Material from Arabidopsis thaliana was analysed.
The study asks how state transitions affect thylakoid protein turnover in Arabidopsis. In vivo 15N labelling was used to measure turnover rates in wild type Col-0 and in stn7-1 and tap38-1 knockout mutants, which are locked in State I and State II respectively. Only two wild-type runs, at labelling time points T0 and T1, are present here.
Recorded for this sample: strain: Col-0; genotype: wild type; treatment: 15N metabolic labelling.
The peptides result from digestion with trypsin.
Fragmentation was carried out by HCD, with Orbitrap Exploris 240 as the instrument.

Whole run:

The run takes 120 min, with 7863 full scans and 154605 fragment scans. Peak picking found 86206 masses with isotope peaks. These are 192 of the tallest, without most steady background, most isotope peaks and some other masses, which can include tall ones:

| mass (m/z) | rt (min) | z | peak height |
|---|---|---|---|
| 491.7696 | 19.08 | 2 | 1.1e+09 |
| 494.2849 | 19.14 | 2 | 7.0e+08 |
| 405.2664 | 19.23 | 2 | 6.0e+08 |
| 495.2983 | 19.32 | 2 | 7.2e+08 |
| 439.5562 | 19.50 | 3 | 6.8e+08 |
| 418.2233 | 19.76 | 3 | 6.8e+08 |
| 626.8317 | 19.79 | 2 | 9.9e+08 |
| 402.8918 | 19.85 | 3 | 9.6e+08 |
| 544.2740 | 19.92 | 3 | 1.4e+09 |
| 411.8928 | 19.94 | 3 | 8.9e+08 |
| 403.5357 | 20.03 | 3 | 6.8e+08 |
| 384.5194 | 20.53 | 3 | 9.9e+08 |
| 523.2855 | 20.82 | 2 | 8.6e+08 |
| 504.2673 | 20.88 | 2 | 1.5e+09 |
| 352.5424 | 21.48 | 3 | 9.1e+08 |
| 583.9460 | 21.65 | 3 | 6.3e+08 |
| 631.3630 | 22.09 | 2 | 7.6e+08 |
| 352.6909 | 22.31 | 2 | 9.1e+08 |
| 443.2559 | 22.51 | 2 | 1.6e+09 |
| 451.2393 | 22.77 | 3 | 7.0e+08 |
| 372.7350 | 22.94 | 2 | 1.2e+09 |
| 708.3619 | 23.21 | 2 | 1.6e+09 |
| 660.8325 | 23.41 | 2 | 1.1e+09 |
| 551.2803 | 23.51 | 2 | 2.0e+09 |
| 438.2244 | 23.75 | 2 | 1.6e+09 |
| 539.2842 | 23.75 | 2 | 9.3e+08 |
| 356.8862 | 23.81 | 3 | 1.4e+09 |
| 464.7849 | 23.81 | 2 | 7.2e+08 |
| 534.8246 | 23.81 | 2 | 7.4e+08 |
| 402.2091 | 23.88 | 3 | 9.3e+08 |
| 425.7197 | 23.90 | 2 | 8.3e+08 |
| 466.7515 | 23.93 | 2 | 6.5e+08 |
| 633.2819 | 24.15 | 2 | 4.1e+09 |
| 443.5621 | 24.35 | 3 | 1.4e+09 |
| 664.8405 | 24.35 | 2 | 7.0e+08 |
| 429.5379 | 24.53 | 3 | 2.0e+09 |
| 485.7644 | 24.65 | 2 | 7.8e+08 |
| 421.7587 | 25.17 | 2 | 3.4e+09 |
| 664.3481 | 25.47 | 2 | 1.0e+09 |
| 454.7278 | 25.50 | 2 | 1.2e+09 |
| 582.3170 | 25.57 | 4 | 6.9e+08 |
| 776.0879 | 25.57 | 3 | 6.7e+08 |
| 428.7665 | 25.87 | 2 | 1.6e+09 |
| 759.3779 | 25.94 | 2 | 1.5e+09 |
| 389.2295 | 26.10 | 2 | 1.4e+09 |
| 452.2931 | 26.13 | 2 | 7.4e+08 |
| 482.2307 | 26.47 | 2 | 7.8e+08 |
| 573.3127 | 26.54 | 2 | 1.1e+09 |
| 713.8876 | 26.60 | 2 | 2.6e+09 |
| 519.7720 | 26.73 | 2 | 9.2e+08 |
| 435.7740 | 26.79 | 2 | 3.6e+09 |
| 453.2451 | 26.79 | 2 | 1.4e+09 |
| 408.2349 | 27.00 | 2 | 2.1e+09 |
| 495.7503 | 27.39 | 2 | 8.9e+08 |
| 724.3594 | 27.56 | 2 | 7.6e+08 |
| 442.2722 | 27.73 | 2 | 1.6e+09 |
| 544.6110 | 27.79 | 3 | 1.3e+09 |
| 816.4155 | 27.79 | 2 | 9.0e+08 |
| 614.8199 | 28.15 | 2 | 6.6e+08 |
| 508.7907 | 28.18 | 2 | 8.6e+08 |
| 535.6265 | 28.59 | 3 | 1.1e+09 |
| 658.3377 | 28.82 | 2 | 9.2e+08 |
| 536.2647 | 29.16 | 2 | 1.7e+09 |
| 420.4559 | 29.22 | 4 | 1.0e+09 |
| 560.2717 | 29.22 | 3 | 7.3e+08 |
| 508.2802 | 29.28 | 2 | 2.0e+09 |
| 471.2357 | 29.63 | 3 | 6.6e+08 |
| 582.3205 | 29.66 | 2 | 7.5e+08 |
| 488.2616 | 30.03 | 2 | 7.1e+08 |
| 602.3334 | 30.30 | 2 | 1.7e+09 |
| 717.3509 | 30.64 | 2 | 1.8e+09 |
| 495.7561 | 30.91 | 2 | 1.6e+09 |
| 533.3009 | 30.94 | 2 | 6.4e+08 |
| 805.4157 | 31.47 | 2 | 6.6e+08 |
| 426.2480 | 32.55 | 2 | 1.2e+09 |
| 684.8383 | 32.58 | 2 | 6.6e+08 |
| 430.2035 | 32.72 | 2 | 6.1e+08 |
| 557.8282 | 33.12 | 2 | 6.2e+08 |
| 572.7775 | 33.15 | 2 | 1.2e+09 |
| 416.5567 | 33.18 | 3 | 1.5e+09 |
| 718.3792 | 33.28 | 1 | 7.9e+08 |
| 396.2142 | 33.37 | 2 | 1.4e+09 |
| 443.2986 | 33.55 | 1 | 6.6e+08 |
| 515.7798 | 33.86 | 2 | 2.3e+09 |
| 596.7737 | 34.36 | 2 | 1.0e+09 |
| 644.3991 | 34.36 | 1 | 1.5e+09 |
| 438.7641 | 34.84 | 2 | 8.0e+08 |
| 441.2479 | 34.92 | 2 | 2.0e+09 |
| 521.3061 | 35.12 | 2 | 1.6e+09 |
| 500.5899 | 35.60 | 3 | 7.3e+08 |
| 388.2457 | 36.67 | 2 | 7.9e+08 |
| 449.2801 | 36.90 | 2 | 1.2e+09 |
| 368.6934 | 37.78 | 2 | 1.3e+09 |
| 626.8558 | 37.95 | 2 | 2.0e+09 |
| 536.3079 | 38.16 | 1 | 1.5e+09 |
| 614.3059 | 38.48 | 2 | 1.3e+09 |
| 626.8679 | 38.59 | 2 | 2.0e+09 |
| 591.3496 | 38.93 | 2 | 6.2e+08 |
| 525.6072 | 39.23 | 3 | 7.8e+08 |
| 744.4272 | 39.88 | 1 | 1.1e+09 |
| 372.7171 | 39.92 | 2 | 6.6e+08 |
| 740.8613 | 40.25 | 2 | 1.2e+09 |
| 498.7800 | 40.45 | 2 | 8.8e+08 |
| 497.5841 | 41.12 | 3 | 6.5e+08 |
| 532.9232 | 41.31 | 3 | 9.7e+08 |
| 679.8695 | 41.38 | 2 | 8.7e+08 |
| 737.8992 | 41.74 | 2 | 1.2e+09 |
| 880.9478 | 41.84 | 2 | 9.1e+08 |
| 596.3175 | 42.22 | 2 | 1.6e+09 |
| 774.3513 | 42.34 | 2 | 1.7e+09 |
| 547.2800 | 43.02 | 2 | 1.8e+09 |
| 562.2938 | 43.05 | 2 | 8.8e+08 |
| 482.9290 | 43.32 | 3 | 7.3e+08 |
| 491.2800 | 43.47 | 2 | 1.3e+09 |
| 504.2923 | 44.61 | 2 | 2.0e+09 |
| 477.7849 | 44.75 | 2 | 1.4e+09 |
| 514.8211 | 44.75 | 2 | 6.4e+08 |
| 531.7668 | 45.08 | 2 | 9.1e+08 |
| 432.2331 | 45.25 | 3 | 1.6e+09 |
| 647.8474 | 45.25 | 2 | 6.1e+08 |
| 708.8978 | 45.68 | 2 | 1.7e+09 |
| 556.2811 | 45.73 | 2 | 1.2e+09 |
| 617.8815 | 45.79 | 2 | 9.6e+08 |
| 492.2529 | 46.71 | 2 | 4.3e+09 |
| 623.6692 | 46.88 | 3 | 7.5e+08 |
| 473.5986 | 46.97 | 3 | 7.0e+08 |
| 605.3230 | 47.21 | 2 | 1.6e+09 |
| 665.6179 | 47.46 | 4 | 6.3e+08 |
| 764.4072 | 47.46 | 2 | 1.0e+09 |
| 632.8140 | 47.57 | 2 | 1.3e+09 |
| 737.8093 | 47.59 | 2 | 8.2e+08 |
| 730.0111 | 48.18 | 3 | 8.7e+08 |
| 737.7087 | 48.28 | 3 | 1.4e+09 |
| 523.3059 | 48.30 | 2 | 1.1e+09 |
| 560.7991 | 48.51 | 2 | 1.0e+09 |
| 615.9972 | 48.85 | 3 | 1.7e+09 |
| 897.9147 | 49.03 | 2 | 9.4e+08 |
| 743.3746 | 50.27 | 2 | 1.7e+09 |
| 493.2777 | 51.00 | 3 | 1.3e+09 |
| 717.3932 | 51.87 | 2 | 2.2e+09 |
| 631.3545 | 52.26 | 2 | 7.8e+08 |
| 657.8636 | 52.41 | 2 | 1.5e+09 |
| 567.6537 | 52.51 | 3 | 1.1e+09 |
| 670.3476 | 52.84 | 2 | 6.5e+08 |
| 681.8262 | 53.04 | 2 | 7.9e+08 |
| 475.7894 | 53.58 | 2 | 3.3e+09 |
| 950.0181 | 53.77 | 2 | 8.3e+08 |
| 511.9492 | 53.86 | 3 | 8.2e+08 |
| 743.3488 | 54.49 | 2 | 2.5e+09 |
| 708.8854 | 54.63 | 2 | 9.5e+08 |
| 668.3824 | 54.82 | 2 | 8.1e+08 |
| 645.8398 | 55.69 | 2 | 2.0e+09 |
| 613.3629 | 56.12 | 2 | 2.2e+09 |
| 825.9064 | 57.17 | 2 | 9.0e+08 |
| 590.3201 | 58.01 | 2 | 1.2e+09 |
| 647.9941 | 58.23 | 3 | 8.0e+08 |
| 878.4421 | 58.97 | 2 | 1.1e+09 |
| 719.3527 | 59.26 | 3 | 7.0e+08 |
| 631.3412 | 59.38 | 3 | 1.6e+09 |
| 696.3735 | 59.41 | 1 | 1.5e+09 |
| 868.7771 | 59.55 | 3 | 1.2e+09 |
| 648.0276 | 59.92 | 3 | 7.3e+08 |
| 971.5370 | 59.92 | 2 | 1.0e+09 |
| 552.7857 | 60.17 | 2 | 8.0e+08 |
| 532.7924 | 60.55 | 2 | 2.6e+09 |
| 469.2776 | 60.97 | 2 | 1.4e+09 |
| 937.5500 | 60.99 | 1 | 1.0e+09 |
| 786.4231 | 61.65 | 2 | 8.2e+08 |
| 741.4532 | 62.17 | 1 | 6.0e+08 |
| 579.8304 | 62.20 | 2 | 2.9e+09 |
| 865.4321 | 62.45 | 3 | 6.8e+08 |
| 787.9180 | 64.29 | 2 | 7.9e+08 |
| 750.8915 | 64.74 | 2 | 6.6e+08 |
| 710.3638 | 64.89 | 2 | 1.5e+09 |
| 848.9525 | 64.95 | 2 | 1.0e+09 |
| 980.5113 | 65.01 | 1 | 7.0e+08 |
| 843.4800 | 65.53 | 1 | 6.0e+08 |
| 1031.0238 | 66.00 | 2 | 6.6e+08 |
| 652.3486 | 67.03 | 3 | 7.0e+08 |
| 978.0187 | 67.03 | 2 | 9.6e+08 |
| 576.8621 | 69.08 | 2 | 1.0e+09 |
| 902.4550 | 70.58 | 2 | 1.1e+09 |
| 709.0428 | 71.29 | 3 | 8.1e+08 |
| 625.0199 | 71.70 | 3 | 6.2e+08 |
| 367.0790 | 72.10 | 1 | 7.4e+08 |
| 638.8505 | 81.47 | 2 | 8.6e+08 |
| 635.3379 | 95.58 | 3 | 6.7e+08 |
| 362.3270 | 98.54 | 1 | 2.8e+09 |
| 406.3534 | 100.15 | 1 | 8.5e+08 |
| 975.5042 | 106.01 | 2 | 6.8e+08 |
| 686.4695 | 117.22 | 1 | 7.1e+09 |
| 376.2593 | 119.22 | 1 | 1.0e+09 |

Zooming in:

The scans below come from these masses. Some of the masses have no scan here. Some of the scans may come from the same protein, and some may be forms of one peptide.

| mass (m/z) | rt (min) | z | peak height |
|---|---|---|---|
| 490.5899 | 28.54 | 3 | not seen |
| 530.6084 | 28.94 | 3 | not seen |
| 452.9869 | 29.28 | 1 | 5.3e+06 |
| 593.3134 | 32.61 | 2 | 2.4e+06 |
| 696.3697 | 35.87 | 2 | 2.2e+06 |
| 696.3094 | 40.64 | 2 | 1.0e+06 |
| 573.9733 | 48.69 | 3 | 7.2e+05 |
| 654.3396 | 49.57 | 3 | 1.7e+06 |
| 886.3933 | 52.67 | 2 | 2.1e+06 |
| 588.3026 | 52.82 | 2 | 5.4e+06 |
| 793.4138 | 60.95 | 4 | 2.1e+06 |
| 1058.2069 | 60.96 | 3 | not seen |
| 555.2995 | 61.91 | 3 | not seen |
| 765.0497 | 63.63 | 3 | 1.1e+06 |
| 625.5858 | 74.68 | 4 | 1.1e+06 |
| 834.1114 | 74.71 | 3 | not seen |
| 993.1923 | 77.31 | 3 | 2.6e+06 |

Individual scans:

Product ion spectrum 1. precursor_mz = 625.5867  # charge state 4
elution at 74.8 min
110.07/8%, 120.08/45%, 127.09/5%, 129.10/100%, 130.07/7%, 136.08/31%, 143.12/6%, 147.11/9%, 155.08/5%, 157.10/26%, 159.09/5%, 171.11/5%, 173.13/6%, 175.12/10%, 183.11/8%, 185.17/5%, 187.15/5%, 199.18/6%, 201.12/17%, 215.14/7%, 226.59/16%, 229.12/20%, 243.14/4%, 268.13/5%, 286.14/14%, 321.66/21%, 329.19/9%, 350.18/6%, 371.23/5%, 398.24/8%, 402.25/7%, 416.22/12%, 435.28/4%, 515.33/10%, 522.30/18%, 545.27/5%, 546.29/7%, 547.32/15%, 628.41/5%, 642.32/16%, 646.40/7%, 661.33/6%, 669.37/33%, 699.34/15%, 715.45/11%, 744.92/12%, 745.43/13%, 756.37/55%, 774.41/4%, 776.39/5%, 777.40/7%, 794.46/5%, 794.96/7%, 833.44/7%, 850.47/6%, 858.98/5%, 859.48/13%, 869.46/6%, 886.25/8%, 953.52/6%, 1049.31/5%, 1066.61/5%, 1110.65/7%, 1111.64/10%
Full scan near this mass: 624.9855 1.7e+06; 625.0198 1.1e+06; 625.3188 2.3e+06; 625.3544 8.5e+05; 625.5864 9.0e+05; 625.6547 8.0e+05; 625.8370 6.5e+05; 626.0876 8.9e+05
Rank 1: LKELGYELDDEKLNAVFSLFR, probability 90%
Assigned peaks:
120.08: immonium F
669.37: y5
136.08: immonium Y
522.30: y4
175.12: y1
398.24: int. LNAV
777.40: y13++
833.44: b7
953.52: y8
1066.61: y9
371.23: b3
435.28: y3

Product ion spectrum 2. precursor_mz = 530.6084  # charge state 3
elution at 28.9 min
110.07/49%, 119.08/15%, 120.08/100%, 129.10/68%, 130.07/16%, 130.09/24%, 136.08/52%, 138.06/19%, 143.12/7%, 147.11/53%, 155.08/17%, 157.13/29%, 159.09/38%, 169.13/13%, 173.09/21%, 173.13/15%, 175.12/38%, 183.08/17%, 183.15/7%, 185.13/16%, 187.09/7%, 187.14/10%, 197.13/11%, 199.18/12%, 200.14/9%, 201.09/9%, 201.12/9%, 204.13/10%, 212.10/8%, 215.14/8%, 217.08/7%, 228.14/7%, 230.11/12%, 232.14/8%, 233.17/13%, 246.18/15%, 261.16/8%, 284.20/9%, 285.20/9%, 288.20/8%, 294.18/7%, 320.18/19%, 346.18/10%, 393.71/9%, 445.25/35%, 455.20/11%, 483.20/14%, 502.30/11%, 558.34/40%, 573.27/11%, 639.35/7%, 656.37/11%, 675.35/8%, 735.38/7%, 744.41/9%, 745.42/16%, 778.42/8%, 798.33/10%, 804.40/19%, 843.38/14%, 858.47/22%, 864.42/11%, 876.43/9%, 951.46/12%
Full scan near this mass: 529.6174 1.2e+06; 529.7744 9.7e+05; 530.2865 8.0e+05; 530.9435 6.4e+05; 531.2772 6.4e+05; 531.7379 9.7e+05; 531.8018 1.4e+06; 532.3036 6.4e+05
Rank 1: FREELEFHGLQGK, probability 99%
Assigned peaks:
120.08: immonium F
129.10: y1-H2O
147.11: y1
110.07: immonium H
130.09: y1-NH3
804.40: b6
320.18: y6++
951.46: b7
502.30: y5
573.27: b9++
204.13: y2
393.71: y7++
675.35: b5
639.35: y6
Likely co-fragmented peptide: EAGGWIVNGR (2+, m/z 529.77): y1 175.12, b2 201.09, y2 232.14, y3 346.18, y4 445.25, y5 558.34, y6 744.41

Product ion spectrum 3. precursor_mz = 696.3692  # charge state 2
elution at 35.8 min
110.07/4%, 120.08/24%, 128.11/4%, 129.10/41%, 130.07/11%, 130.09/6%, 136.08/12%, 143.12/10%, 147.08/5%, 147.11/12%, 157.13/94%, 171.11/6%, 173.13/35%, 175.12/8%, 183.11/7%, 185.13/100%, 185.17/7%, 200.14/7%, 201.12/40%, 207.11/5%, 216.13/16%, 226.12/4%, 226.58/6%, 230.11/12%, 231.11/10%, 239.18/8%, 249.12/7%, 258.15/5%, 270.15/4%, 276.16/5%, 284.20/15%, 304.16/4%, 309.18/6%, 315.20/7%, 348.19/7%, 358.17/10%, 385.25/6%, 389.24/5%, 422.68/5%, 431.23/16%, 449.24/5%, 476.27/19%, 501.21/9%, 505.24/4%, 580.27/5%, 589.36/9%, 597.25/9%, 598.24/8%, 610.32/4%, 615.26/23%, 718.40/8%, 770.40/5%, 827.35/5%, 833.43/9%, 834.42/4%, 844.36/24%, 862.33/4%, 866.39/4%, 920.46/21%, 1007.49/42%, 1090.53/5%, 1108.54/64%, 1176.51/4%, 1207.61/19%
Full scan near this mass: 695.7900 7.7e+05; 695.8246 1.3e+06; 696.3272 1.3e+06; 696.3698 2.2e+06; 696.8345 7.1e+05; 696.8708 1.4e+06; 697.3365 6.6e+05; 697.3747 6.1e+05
Rank 1: ALVTSSDEISLEK, probability 99%
Assigned peaks:
185.13: b2
157.13: a2
1108.54: y10
1007.49: y9
129.10: y1-H2O
201.12: int. VT
173.13: int. VT-CO
920.46: y8
476.27: y4
1207.61: y11
284.20: b3
147.11: y1
833.43: y7
589.36: y5
718.40: y6
183.11: int. VT-H2O
130.09: y1-NH3
385.25: b4
1090.53: y10-H2O
389.24: y3
276.16: y2
258.15: y2-H2O

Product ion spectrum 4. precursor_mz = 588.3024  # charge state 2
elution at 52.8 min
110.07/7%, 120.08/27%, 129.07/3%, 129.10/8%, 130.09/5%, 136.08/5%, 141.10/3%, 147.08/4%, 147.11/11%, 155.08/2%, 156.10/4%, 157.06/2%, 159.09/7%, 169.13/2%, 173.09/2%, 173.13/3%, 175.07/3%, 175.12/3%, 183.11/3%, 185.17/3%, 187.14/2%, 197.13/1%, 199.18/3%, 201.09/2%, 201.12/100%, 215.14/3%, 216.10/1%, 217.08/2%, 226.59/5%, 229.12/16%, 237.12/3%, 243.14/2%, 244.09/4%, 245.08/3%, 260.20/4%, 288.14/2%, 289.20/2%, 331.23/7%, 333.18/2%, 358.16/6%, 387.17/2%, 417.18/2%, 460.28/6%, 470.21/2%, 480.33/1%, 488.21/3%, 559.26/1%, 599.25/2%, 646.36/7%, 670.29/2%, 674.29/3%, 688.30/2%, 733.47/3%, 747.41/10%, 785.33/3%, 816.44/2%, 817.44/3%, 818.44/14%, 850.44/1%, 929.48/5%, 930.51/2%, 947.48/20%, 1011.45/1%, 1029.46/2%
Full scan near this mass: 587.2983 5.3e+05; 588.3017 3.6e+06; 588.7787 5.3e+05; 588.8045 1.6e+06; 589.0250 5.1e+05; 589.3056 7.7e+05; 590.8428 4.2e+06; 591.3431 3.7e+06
Rank 1: DIEATWEALK, probability 99%
Assigned peaks:
201.12: a2
947.48: y8
229.12: b2
818.44: y7
147.11: y1
747.41: y6
129.10: y1-H2O
159.09: immonium W
331.23: y3
646.36: y5
460.28: y4
358.16: b3
929.48: y8-H2O
130.09: y1-NH3
260.20: y2
488.21: int. EATW
215.14: int. IE-CO
288.14: int. TW
201.09: int. EA
155.08: int. AT-H2O
387.17: int. WEA
173.09: int. AT
243.14: int. IE
417.18: int. TWE

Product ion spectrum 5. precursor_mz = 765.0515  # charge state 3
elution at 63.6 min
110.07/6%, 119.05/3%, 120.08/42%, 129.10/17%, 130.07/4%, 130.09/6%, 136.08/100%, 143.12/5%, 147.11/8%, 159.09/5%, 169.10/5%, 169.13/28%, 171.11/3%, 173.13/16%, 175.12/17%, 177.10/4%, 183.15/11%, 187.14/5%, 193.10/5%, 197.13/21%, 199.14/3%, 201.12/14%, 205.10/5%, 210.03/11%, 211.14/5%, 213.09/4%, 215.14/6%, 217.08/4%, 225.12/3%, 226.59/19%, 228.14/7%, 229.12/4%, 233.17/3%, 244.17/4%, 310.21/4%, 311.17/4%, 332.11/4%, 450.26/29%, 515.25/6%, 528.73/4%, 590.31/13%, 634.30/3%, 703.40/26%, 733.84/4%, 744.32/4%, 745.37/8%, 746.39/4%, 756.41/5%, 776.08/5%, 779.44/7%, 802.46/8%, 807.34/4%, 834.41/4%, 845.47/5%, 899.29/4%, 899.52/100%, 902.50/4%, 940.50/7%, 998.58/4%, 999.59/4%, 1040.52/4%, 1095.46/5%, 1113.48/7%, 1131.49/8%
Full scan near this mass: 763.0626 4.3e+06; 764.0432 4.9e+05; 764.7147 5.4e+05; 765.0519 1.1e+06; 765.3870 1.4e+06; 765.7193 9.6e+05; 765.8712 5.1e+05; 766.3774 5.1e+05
Rank 1: TVGNEVDEETGYVPVIC[+57.0215]AIAR isolated at M+1, probability 90%
Assigned peaks:
899.52: y8
136.08: immonium Y
450.26: y8++
169.13: int. VP-CO
703.40: y6
197.13: int. VP
175.12: y1
173.13: a2
201.12: b2
590.31: y5
1131.49: b11
802.46: y7
1113.48: b11-H2O
310.21: int. PVI
999.59: y9 isotope
998.58: y9
229.12: int. EV

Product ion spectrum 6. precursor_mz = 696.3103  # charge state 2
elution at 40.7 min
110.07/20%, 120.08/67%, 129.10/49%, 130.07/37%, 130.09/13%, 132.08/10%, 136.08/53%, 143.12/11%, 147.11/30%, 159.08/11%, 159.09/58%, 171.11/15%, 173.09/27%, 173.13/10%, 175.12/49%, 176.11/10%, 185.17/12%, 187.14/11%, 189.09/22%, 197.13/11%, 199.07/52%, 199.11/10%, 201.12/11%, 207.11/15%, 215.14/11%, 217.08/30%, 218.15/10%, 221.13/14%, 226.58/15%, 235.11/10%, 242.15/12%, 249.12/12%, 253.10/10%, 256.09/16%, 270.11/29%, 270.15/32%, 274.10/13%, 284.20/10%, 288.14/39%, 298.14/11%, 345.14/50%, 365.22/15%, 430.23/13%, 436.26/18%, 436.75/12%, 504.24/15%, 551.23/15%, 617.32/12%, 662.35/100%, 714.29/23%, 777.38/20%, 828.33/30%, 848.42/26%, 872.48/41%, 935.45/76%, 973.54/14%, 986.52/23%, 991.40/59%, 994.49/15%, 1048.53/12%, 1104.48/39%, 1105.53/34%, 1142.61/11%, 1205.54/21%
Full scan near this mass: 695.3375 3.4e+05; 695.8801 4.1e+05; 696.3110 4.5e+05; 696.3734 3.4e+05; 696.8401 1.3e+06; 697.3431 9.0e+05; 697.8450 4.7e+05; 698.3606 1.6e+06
Rank 1: WTIYNYC[+57.0215]TDR, probability 99%
Assigned peaks:
991.40: y7
159.09: immonium W
136.08: immonium Y
175.12: y1
1104.48: y8
288.14: b2
828.33: y6
714.29: y5
1205.54: y9
551.23: y4

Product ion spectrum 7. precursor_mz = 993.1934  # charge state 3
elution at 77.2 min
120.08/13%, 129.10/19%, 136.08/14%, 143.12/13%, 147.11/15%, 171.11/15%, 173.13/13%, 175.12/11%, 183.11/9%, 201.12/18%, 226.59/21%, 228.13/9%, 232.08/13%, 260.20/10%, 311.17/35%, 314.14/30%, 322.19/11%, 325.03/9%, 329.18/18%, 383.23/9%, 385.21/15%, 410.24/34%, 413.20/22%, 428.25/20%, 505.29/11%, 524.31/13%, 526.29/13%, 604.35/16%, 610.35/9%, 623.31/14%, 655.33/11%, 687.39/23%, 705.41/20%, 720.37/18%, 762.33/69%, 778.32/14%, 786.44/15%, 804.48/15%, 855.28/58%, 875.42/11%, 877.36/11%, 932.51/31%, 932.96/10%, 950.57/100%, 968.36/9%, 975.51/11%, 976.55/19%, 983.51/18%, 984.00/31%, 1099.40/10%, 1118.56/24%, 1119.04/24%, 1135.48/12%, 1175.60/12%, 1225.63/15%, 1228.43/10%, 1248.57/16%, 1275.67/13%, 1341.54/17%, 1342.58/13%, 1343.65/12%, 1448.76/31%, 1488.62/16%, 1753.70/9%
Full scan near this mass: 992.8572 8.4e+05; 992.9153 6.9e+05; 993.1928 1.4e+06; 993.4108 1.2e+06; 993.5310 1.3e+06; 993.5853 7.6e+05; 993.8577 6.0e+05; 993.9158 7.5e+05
Rank 1: AGVTVVTIGDTVGIN[+0.9840]MPHEYGELVTYLK, probability 65%; or AGVTVVTIGDTVGINMPHEYGELVTYLK isolated at M+1, probability 25%
Either deamidation, or the instrument picked a heavier isotope.
Assigned peaks, assuming the first:
311.17: b4-H2O
410.24: b5-H2O
1448.76: y12
1119.04: y20++
428.25: b5
129.10: y1-H2O
329.18: b4
147.11: y1
385.21: int. VGIN[+0.9840]
136.08: immonium Y
524.31: y4
1175.60: y21++
260.20: y2
932.96: y16++
610.35: b7-H2O
228.13: b3

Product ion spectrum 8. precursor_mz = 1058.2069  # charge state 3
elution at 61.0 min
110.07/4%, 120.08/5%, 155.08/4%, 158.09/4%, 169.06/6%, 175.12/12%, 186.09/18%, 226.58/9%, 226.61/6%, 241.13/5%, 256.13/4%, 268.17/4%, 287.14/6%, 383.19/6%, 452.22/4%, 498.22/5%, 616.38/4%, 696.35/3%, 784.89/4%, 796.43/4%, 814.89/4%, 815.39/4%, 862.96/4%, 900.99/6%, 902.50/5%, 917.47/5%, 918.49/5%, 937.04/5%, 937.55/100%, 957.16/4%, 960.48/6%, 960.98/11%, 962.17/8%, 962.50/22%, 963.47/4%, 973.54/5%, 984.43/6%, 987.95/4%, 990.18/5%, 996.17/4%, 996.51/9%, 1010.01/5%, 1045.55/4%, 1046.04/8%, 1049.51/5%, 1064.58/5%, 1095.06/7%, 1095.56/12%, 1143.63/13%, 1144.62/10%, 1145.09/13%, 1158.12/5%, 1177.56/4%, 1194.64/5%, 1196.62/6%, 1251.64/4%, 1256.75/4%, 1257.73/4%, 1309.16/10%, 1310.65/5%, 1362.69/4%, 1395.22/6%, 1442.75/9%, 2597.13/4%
Rank 1: ANTPGIDDVVVAVHC[+57.0215]HNDLGLATANSIAGIR isolated at M+2, probability 90%
Assigned peaks:
962.50: y28+++ isotope
186.09: b2
1143.63: y12
1095.56: y21++ isotope
175.12: y1
960.98: y18++ isotope
1144.62: y22++
1309.16: y25++
1442.75: y28++
962.17: y28+++
1095.06: y21++
383.19: int. PGID
960.48: y18++
287.14: b3
169.06: b2-NH3
973.54: y10
498.22: int. PGIDD
1010.01: y19++
902.50: y9
1045.55: y20++
616.38: y6
1251.64: b13
1256.75: y13
256.13: int. TPG
268.17: int. PGI
158.09: a2
110.07: immonium H

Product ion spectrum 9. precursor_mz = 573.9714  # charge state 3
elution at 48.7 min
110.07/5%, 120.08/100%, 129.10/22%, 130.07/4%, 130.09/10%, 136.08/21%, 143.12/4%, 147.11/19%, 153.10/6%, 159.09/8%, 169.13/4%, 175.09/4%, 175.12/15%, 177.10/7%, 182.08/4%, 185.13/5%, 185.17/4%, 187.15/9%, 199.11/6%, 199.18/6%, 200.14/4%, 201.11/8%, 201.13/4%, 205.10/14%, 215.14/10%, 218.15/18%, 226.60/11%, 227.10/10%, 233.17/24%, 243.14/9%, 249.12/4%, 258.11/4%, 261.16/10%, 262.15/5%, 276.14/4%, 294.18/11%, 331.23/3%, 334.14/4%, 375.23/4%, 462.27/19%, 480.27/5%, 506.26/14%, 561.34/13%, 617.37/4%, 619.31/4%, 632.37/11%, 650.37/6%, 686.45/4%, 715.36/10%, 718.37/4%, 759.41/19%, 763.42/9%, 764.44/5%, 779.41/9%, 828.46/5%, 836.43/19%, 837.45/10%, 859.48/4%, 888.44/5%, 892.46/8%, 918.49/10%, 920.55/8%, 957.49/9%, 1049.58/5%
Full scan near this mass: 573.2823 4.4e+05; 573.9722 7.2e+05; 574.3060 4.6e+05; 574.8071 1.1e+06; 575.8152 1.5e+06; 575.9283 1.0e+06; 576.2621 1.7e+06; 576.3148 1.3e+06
Rank 1: KTQEEVIEMAVSSIR, probability 99%
Assigned peaks:
462.27: y4
175.12: y1
561.34: y5
632.37: y6
715.36: b6
957.49: b8
763.42: y7
892.46: y8
828.46: b7
375.23: y3

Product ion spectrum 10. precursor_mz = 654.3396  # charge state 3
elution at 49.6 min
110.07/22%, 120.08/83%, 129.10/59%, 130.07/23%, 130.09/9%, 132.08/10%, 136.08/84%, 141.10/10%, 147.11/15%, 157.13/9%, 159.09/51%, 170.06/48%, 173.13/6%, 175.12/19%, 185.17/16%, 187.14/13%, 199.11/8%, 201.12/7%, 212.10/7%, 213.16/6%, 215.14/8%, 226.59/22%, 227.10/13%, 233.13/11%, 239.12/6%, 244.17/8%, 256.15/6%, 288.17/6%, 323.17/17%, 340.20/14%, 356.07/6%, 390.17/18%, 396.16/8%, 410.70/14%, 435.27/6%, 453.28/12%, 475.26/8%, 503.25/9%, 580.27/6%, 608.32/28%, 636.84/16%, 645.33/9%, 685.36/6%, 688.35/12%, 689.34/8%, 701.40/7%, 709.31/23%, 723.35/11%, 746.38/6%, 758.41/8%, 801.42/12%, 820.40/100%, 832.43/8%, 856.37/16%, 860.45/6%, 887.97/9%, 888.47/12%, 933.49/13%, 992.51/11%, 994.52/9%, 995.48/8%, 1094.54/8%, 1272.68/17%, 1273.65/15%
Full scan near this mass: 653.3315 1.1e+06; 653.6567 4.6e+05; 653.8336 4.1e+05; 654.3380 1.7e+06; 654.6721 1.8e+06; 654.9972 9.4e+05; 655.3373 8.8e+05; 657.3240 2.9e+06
Rank 1: WPEYIPNKLPDGNYVR, probability 90%
Assigned peaks:
820.40: y7
136.08: immonium Y
159.09: immonium W
608.32: y5
175.12: y1
390.17: int. PEY
1272.68: y11
636.84: y11++
340.20: int. PNK
410.70: y7++
933.49: y8
888.47: y15++ isotope
453.28: int. IPNK
723.35: y6
887.97: y15++
689.34: b5
256.15: a2

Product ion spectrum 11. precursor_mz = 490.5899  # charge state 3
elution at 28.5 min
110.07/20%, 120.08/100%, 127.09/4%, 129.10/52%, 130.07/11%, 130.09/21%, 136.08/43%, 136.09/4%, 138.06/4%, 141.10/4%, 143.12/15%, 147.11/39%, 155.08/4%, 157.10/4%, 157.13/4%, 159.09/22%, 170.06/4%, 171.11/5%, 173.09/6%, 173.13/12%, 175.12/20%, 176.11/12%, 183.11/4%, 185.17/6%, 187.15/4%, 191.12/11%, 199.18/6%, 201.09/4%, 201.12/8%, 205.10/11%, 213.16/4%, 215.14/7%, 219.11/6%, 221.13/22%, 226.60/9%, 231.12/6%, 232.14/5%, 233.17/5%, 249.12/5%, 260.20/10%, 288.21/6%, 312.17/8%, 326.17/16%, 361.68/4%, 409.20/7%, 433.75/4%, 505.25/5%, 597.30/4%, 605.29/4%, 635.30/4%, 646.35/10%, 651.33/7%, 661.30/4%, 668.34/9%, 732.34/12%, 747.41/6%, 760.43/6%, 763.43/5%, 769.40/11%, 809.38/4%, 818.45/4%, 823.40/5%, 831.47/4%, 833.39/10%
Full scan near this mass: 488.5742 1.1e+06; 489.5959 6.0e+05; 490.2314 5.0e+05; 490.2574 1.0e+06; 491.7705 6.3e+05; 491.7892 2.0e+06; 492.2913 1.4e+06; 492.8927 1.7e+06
Rank 1: HRDIEATWEALK isolated at M+1, probability 99%
Assigned peaks:
129.10: y1-H2O
147.11: y1
159.09: immonium W
130.09: y1-NH3
110.07: immonium H
326.17: b5++
205.10: b3++
260.20: y2
646.35: y5
651.33: b5
409.20: b3
747.41: y6
505.25: b8++
823.40: b7
361.68: b6++
818.45: y7
605.29: b10++

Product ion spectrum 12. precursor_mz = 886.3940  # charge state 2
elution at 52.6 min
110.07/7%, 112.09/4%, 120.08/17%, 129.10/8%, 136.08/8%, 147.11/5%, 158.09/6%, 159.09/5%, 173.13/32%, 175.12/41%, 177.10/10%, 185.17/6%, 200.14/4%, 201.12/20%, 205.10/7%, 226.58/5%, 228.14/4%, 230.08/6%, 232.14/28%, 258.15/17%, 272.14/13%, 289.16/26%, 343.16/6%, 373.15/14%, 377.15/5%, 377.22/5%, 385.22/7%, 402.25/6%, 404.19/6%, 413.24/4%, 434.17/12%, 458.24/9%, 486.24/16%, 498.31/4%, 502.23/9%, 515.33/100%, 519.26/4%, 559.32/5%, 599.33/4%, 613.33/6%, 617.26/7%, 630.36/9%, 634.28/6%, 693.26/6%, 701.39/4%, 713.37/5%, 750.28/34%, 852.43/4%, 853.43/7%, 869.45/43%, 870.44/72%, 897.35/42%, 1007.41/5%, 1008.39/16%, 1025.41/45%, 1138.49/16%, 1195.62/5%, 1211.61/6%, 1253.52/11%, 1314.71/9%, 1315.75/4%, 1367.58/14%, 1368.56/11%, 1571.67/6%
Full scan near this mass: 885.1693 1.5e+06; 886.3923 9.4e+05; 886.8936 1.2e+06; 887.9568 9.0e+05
Rank 1: SLGFNDIQFGC[+57.0215]EDGGR, probability 99%
Assigned peaks:
1025.41: y9
897.35: y8
175.12: y1
750.28: y7
173.13: a2
232.14: y2
289.16: y3
201.12: b2
258.15: b3
120.08: immonium F
1138.49: y10
1008.39: y9-NH3
1367.58: y12
272.14: y3-NH3
434.17: int. GFND
1253.52: y11
177.10: int. GF-CO
502.23: b5-NH3
205.10: int. GF
617.26: b6-NH3
343.16: int. NDI
404.19: y4
230.08: int. ND
693.26: y6
1571.67: y14
634.28: b6
158.09: y1-NH3
1007.41: y9-H2O
377.15: int. FND
519.26: b5
112.09: immonium R-NH3

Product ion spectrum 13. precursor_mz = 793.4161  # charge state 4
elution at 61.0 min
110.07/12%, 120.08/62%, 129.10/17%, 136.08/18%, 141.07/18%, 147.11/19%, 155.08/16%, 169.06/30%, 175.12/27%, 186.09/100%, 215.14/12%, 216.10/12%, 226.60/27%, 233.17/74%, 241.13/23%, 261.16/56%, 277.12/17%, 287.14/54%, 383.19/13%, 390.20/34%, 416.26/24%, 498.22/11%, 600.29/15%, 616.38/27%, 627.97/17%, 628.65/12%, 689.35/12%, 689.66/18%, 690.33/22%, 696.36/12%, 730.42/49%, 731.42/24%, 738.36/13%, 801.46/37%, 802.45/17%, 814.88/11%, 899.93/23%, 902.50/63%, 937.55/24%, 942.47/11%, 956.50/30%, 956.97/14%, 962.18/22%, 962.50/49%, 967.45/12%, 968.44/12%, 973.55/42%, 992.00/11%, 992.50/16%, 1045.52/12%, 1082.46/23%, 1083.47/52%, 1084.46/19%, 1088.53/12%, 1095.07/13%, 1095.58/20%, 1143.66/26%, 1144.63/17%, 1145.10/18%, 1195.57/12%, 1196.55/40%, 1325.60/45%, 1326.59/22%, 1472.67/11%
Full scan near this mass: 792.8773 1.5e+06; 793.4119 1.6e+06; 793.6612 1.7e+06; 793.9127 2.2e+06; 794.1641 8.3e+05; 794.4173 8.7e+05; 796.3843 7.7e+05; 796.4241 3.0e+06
Rank 1: ANTPGIDDVVVAVHC[+57.0215]HNDLGLATANSIAGIR, probability 90%
Assigned peaks:
186.09: b2
902.50: y9
287.14: b3
730.42: y7
973.55: y10
801.46: y8
169.06: b2-NH3
616.38: y6
175.12: y1
1143.66: y12
416.26: y4
1095.58: y21++ isotope
383.19: int. PGID
1095.07: y21++
110.07: immonium H
498.22: int. PGIDD

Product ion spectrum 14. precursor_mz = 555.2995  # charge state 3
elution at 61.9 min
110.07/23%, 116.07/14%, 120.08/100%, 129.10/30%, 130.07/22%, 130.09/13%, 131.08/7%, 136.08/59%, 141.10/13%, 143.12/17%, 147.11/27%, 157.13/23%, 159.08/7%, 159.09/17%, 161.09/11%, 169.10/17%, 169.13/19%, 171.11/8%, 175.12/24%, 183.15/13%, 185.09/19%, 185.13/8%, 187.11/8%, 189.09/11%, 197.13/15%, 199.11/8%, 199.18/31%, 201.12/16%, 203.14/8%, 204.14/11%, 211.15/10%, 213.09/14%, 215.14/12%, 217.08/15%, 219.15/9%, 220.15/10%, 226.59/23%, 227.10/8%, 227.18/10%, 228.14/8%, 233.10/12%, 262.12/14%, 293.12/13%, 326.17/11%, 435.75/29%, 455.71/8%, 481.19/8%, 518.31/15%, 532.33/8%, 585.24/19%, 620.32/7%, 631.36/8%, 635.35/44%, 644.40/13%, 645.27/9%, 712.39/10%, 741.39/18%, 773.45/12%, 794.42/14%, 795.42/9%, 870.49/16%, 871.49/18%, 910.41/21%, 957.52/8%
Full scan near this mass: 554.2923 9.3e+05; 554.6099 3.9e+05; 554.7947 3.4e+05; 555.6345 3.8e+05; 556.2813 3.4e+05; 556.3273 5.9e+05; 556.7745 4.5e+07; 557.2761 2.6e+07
Rank 1: STYEILSPEDIGIVK, probability 99%
Assigned peaks:
136.08: immonium Y
129.10: y1-H2O
435.75: y8++
147.11: y1
871.49: y8 isotope
870.49: y8
644.40: y6
130.09: y1-NH3
773.45: y7
161.09: a2
189.09: b2
957.52: y9
481.19: b4

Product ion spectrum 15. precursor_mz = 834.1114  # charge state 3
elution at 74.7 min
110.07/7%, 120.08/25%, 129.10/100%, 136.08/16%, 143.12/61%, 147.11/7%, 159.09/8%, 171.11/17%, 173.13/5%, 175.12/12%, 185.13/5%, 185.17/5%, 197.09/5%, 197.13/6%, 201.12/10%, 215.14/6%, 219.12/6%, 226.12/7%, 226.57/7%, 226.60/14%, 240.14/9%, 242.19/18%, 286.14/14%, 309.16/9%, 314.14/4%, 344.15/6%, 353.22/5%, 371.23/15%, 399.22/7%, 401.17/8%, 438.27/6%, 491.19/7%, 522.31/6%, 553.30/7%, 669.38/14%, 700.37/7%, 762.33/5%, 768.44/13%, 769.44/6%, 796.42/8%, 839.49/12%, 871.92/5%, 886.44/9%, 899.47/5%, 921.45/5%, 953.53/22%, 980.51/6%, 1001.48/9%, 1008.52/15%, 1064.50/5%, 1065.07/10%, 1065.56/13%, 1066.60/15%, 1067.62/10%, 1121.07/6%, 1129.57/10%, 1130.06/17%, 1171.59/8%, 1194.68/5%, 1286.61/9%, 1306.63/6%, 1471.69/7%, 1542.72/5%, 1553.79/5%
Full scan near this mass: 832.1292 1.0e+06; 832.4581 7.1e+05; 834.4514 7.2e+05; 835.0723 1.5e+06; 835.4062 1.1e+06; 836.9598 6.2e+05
Rank 1: LKELGYELDDEKLNAVFSLFR isolated at M+1, probability 99%
Assigned peaks:
120.08: immonium F
953.53: y8
242.19: b2
136.08: immonium Y
371.23: b3
1066.60: y9
1008.52: y17++
669.38: y5
768.44: y6
175.12: y1
839.49: y7
1065.07: y18++
1129.57: y19++
980.51: b17-H2O++
522.31: y4
1121.07: y19-NH3++
344.15: int. LDD
353.22: b3-H2O
1553.79: y13

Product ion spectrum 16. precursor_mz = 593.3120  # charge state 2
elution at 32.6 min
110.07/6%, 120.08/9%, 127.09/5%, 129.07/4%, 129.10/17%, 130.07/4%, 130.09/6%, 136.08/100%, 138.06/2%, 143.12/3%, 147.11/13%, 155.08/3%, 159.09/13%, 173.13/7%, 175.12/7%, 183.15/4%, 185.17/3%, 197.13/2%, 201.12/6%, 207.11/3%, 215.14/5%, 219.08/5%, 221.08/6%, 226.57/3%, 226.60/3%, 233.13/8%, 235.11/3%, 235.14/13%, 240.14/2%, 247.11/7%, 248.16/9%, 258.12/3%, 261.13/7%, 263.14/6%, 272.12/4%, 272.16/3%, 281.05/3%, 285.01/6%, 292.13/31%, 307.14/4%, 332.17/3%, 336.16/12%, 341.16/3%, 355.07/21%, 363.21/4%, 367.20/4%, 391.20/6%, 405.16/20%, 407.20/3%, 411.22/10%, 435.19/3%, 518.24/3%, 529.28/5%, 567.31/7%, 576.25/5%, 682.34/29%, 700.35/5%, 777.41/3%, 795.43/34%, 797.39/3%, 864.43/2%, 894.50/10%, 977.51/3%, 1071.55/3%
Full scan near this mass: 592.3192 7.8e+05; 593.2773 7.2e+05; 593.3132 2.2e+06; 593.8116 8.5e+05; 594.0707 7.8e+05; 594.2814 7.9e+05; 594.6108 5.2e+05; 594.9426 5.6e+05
Rank 1: GAYVIN[+0.9840]GVYTK, probability 99%
Assigned peaks:
136.08: immonium Y
795.43: y7
292.13: b3
682.34: y6
129.10: y1-H2O
235.14: int. YV-CO
147.11: y1
894.50: y8
411.22: y3
248.16: y2
567.31: y5
391.20: b4
263.14: int. YV
130.09: y1-NH3
529.28: y9++
129.07: b2
272.12: int. N[+0.9840]GV
435.19: int. N[+0.9840]GVY
777.41: y7-H2O

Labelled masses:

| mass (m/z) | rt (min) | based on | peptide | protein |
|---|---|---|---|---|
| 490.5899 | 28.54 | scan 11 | HRDIEATWEALK isolated at M+1 | MAM1 |
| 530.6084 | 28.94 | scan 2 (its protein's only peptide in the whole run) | FREELEFHGLQGK | Sucrase/ferredoxin-like family protein (A0A5S9XW38) (rests on one peptide) |
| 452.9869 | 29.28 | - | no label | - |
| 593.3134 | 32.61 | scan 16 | GAYVIN[+0.9840]GVYTK | MAM1 |
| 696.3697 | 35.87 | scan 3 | ALVTSSDEISLEK | MAM1 |
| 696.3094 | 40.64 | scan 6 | WTIYNYC[+57.0215]TDR | XTH4 |
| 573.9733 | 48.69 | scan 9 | KTQEEVIEMAVSSIR | MAM1 (or a close relative) |
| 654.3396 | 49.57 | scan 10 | WPEYIPNKLPDGNYVR | MAM1 |
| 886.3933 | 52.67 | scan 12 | SLGFNDIQFGC[+57.0215]EDGGR | MAM1 |
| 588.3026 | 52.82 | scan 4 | DIEATWEALK | MAM1 (or a close relative) |
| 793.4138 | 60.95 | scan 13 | ANTPGIDDVVVAVHC[+57.0215]HNDLGLATANSIAGIR | MAM1 |
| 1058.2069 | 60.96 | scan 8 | ANTPGIDDVVVAVHC[+57.0215]HNDLGLATANSIAGIR isolated at M+2 | MAM1 |
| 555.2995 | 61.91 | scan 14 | STYEILSPEDIGIVK | MAM1 (or a close relative) |
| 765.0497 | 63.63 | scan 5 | TVGNEVDEETGYVPVIC[+57.0215]AIAR isolated at M+1 | MAM1 (or a close relative) |
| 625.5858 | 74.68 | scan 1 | LKELGYELDDEKLNAVFSLFR | MAM1 (or a close relative) |
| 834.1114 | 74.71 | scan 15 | LKELGYELDDEKLNAVFSLFR isolated at M+1 | MAM1 (or a close relative) |
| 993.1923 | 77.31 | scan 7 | AGVTVVTIGDTVGIN[+0.9840]MPHEYGELVTYLK (uncertain) | MAM1 |

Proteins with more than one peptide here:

- Scans 1, 3, 4, 5, 7, 8, 9, 10, 11, 12, 13, 14, 15 and 16: 12 peptides of Methylthioalkylmalate synthase 1, chloroplastic (MAM1, Q9FG67). These scans cover residues 71-86, 144-164, 167-178, 202-216, 220-235, 251-309, 342-352, 401-415, 436-456 and 472-484 of its 506 residues. 5 of the peptides could also come from a close relative.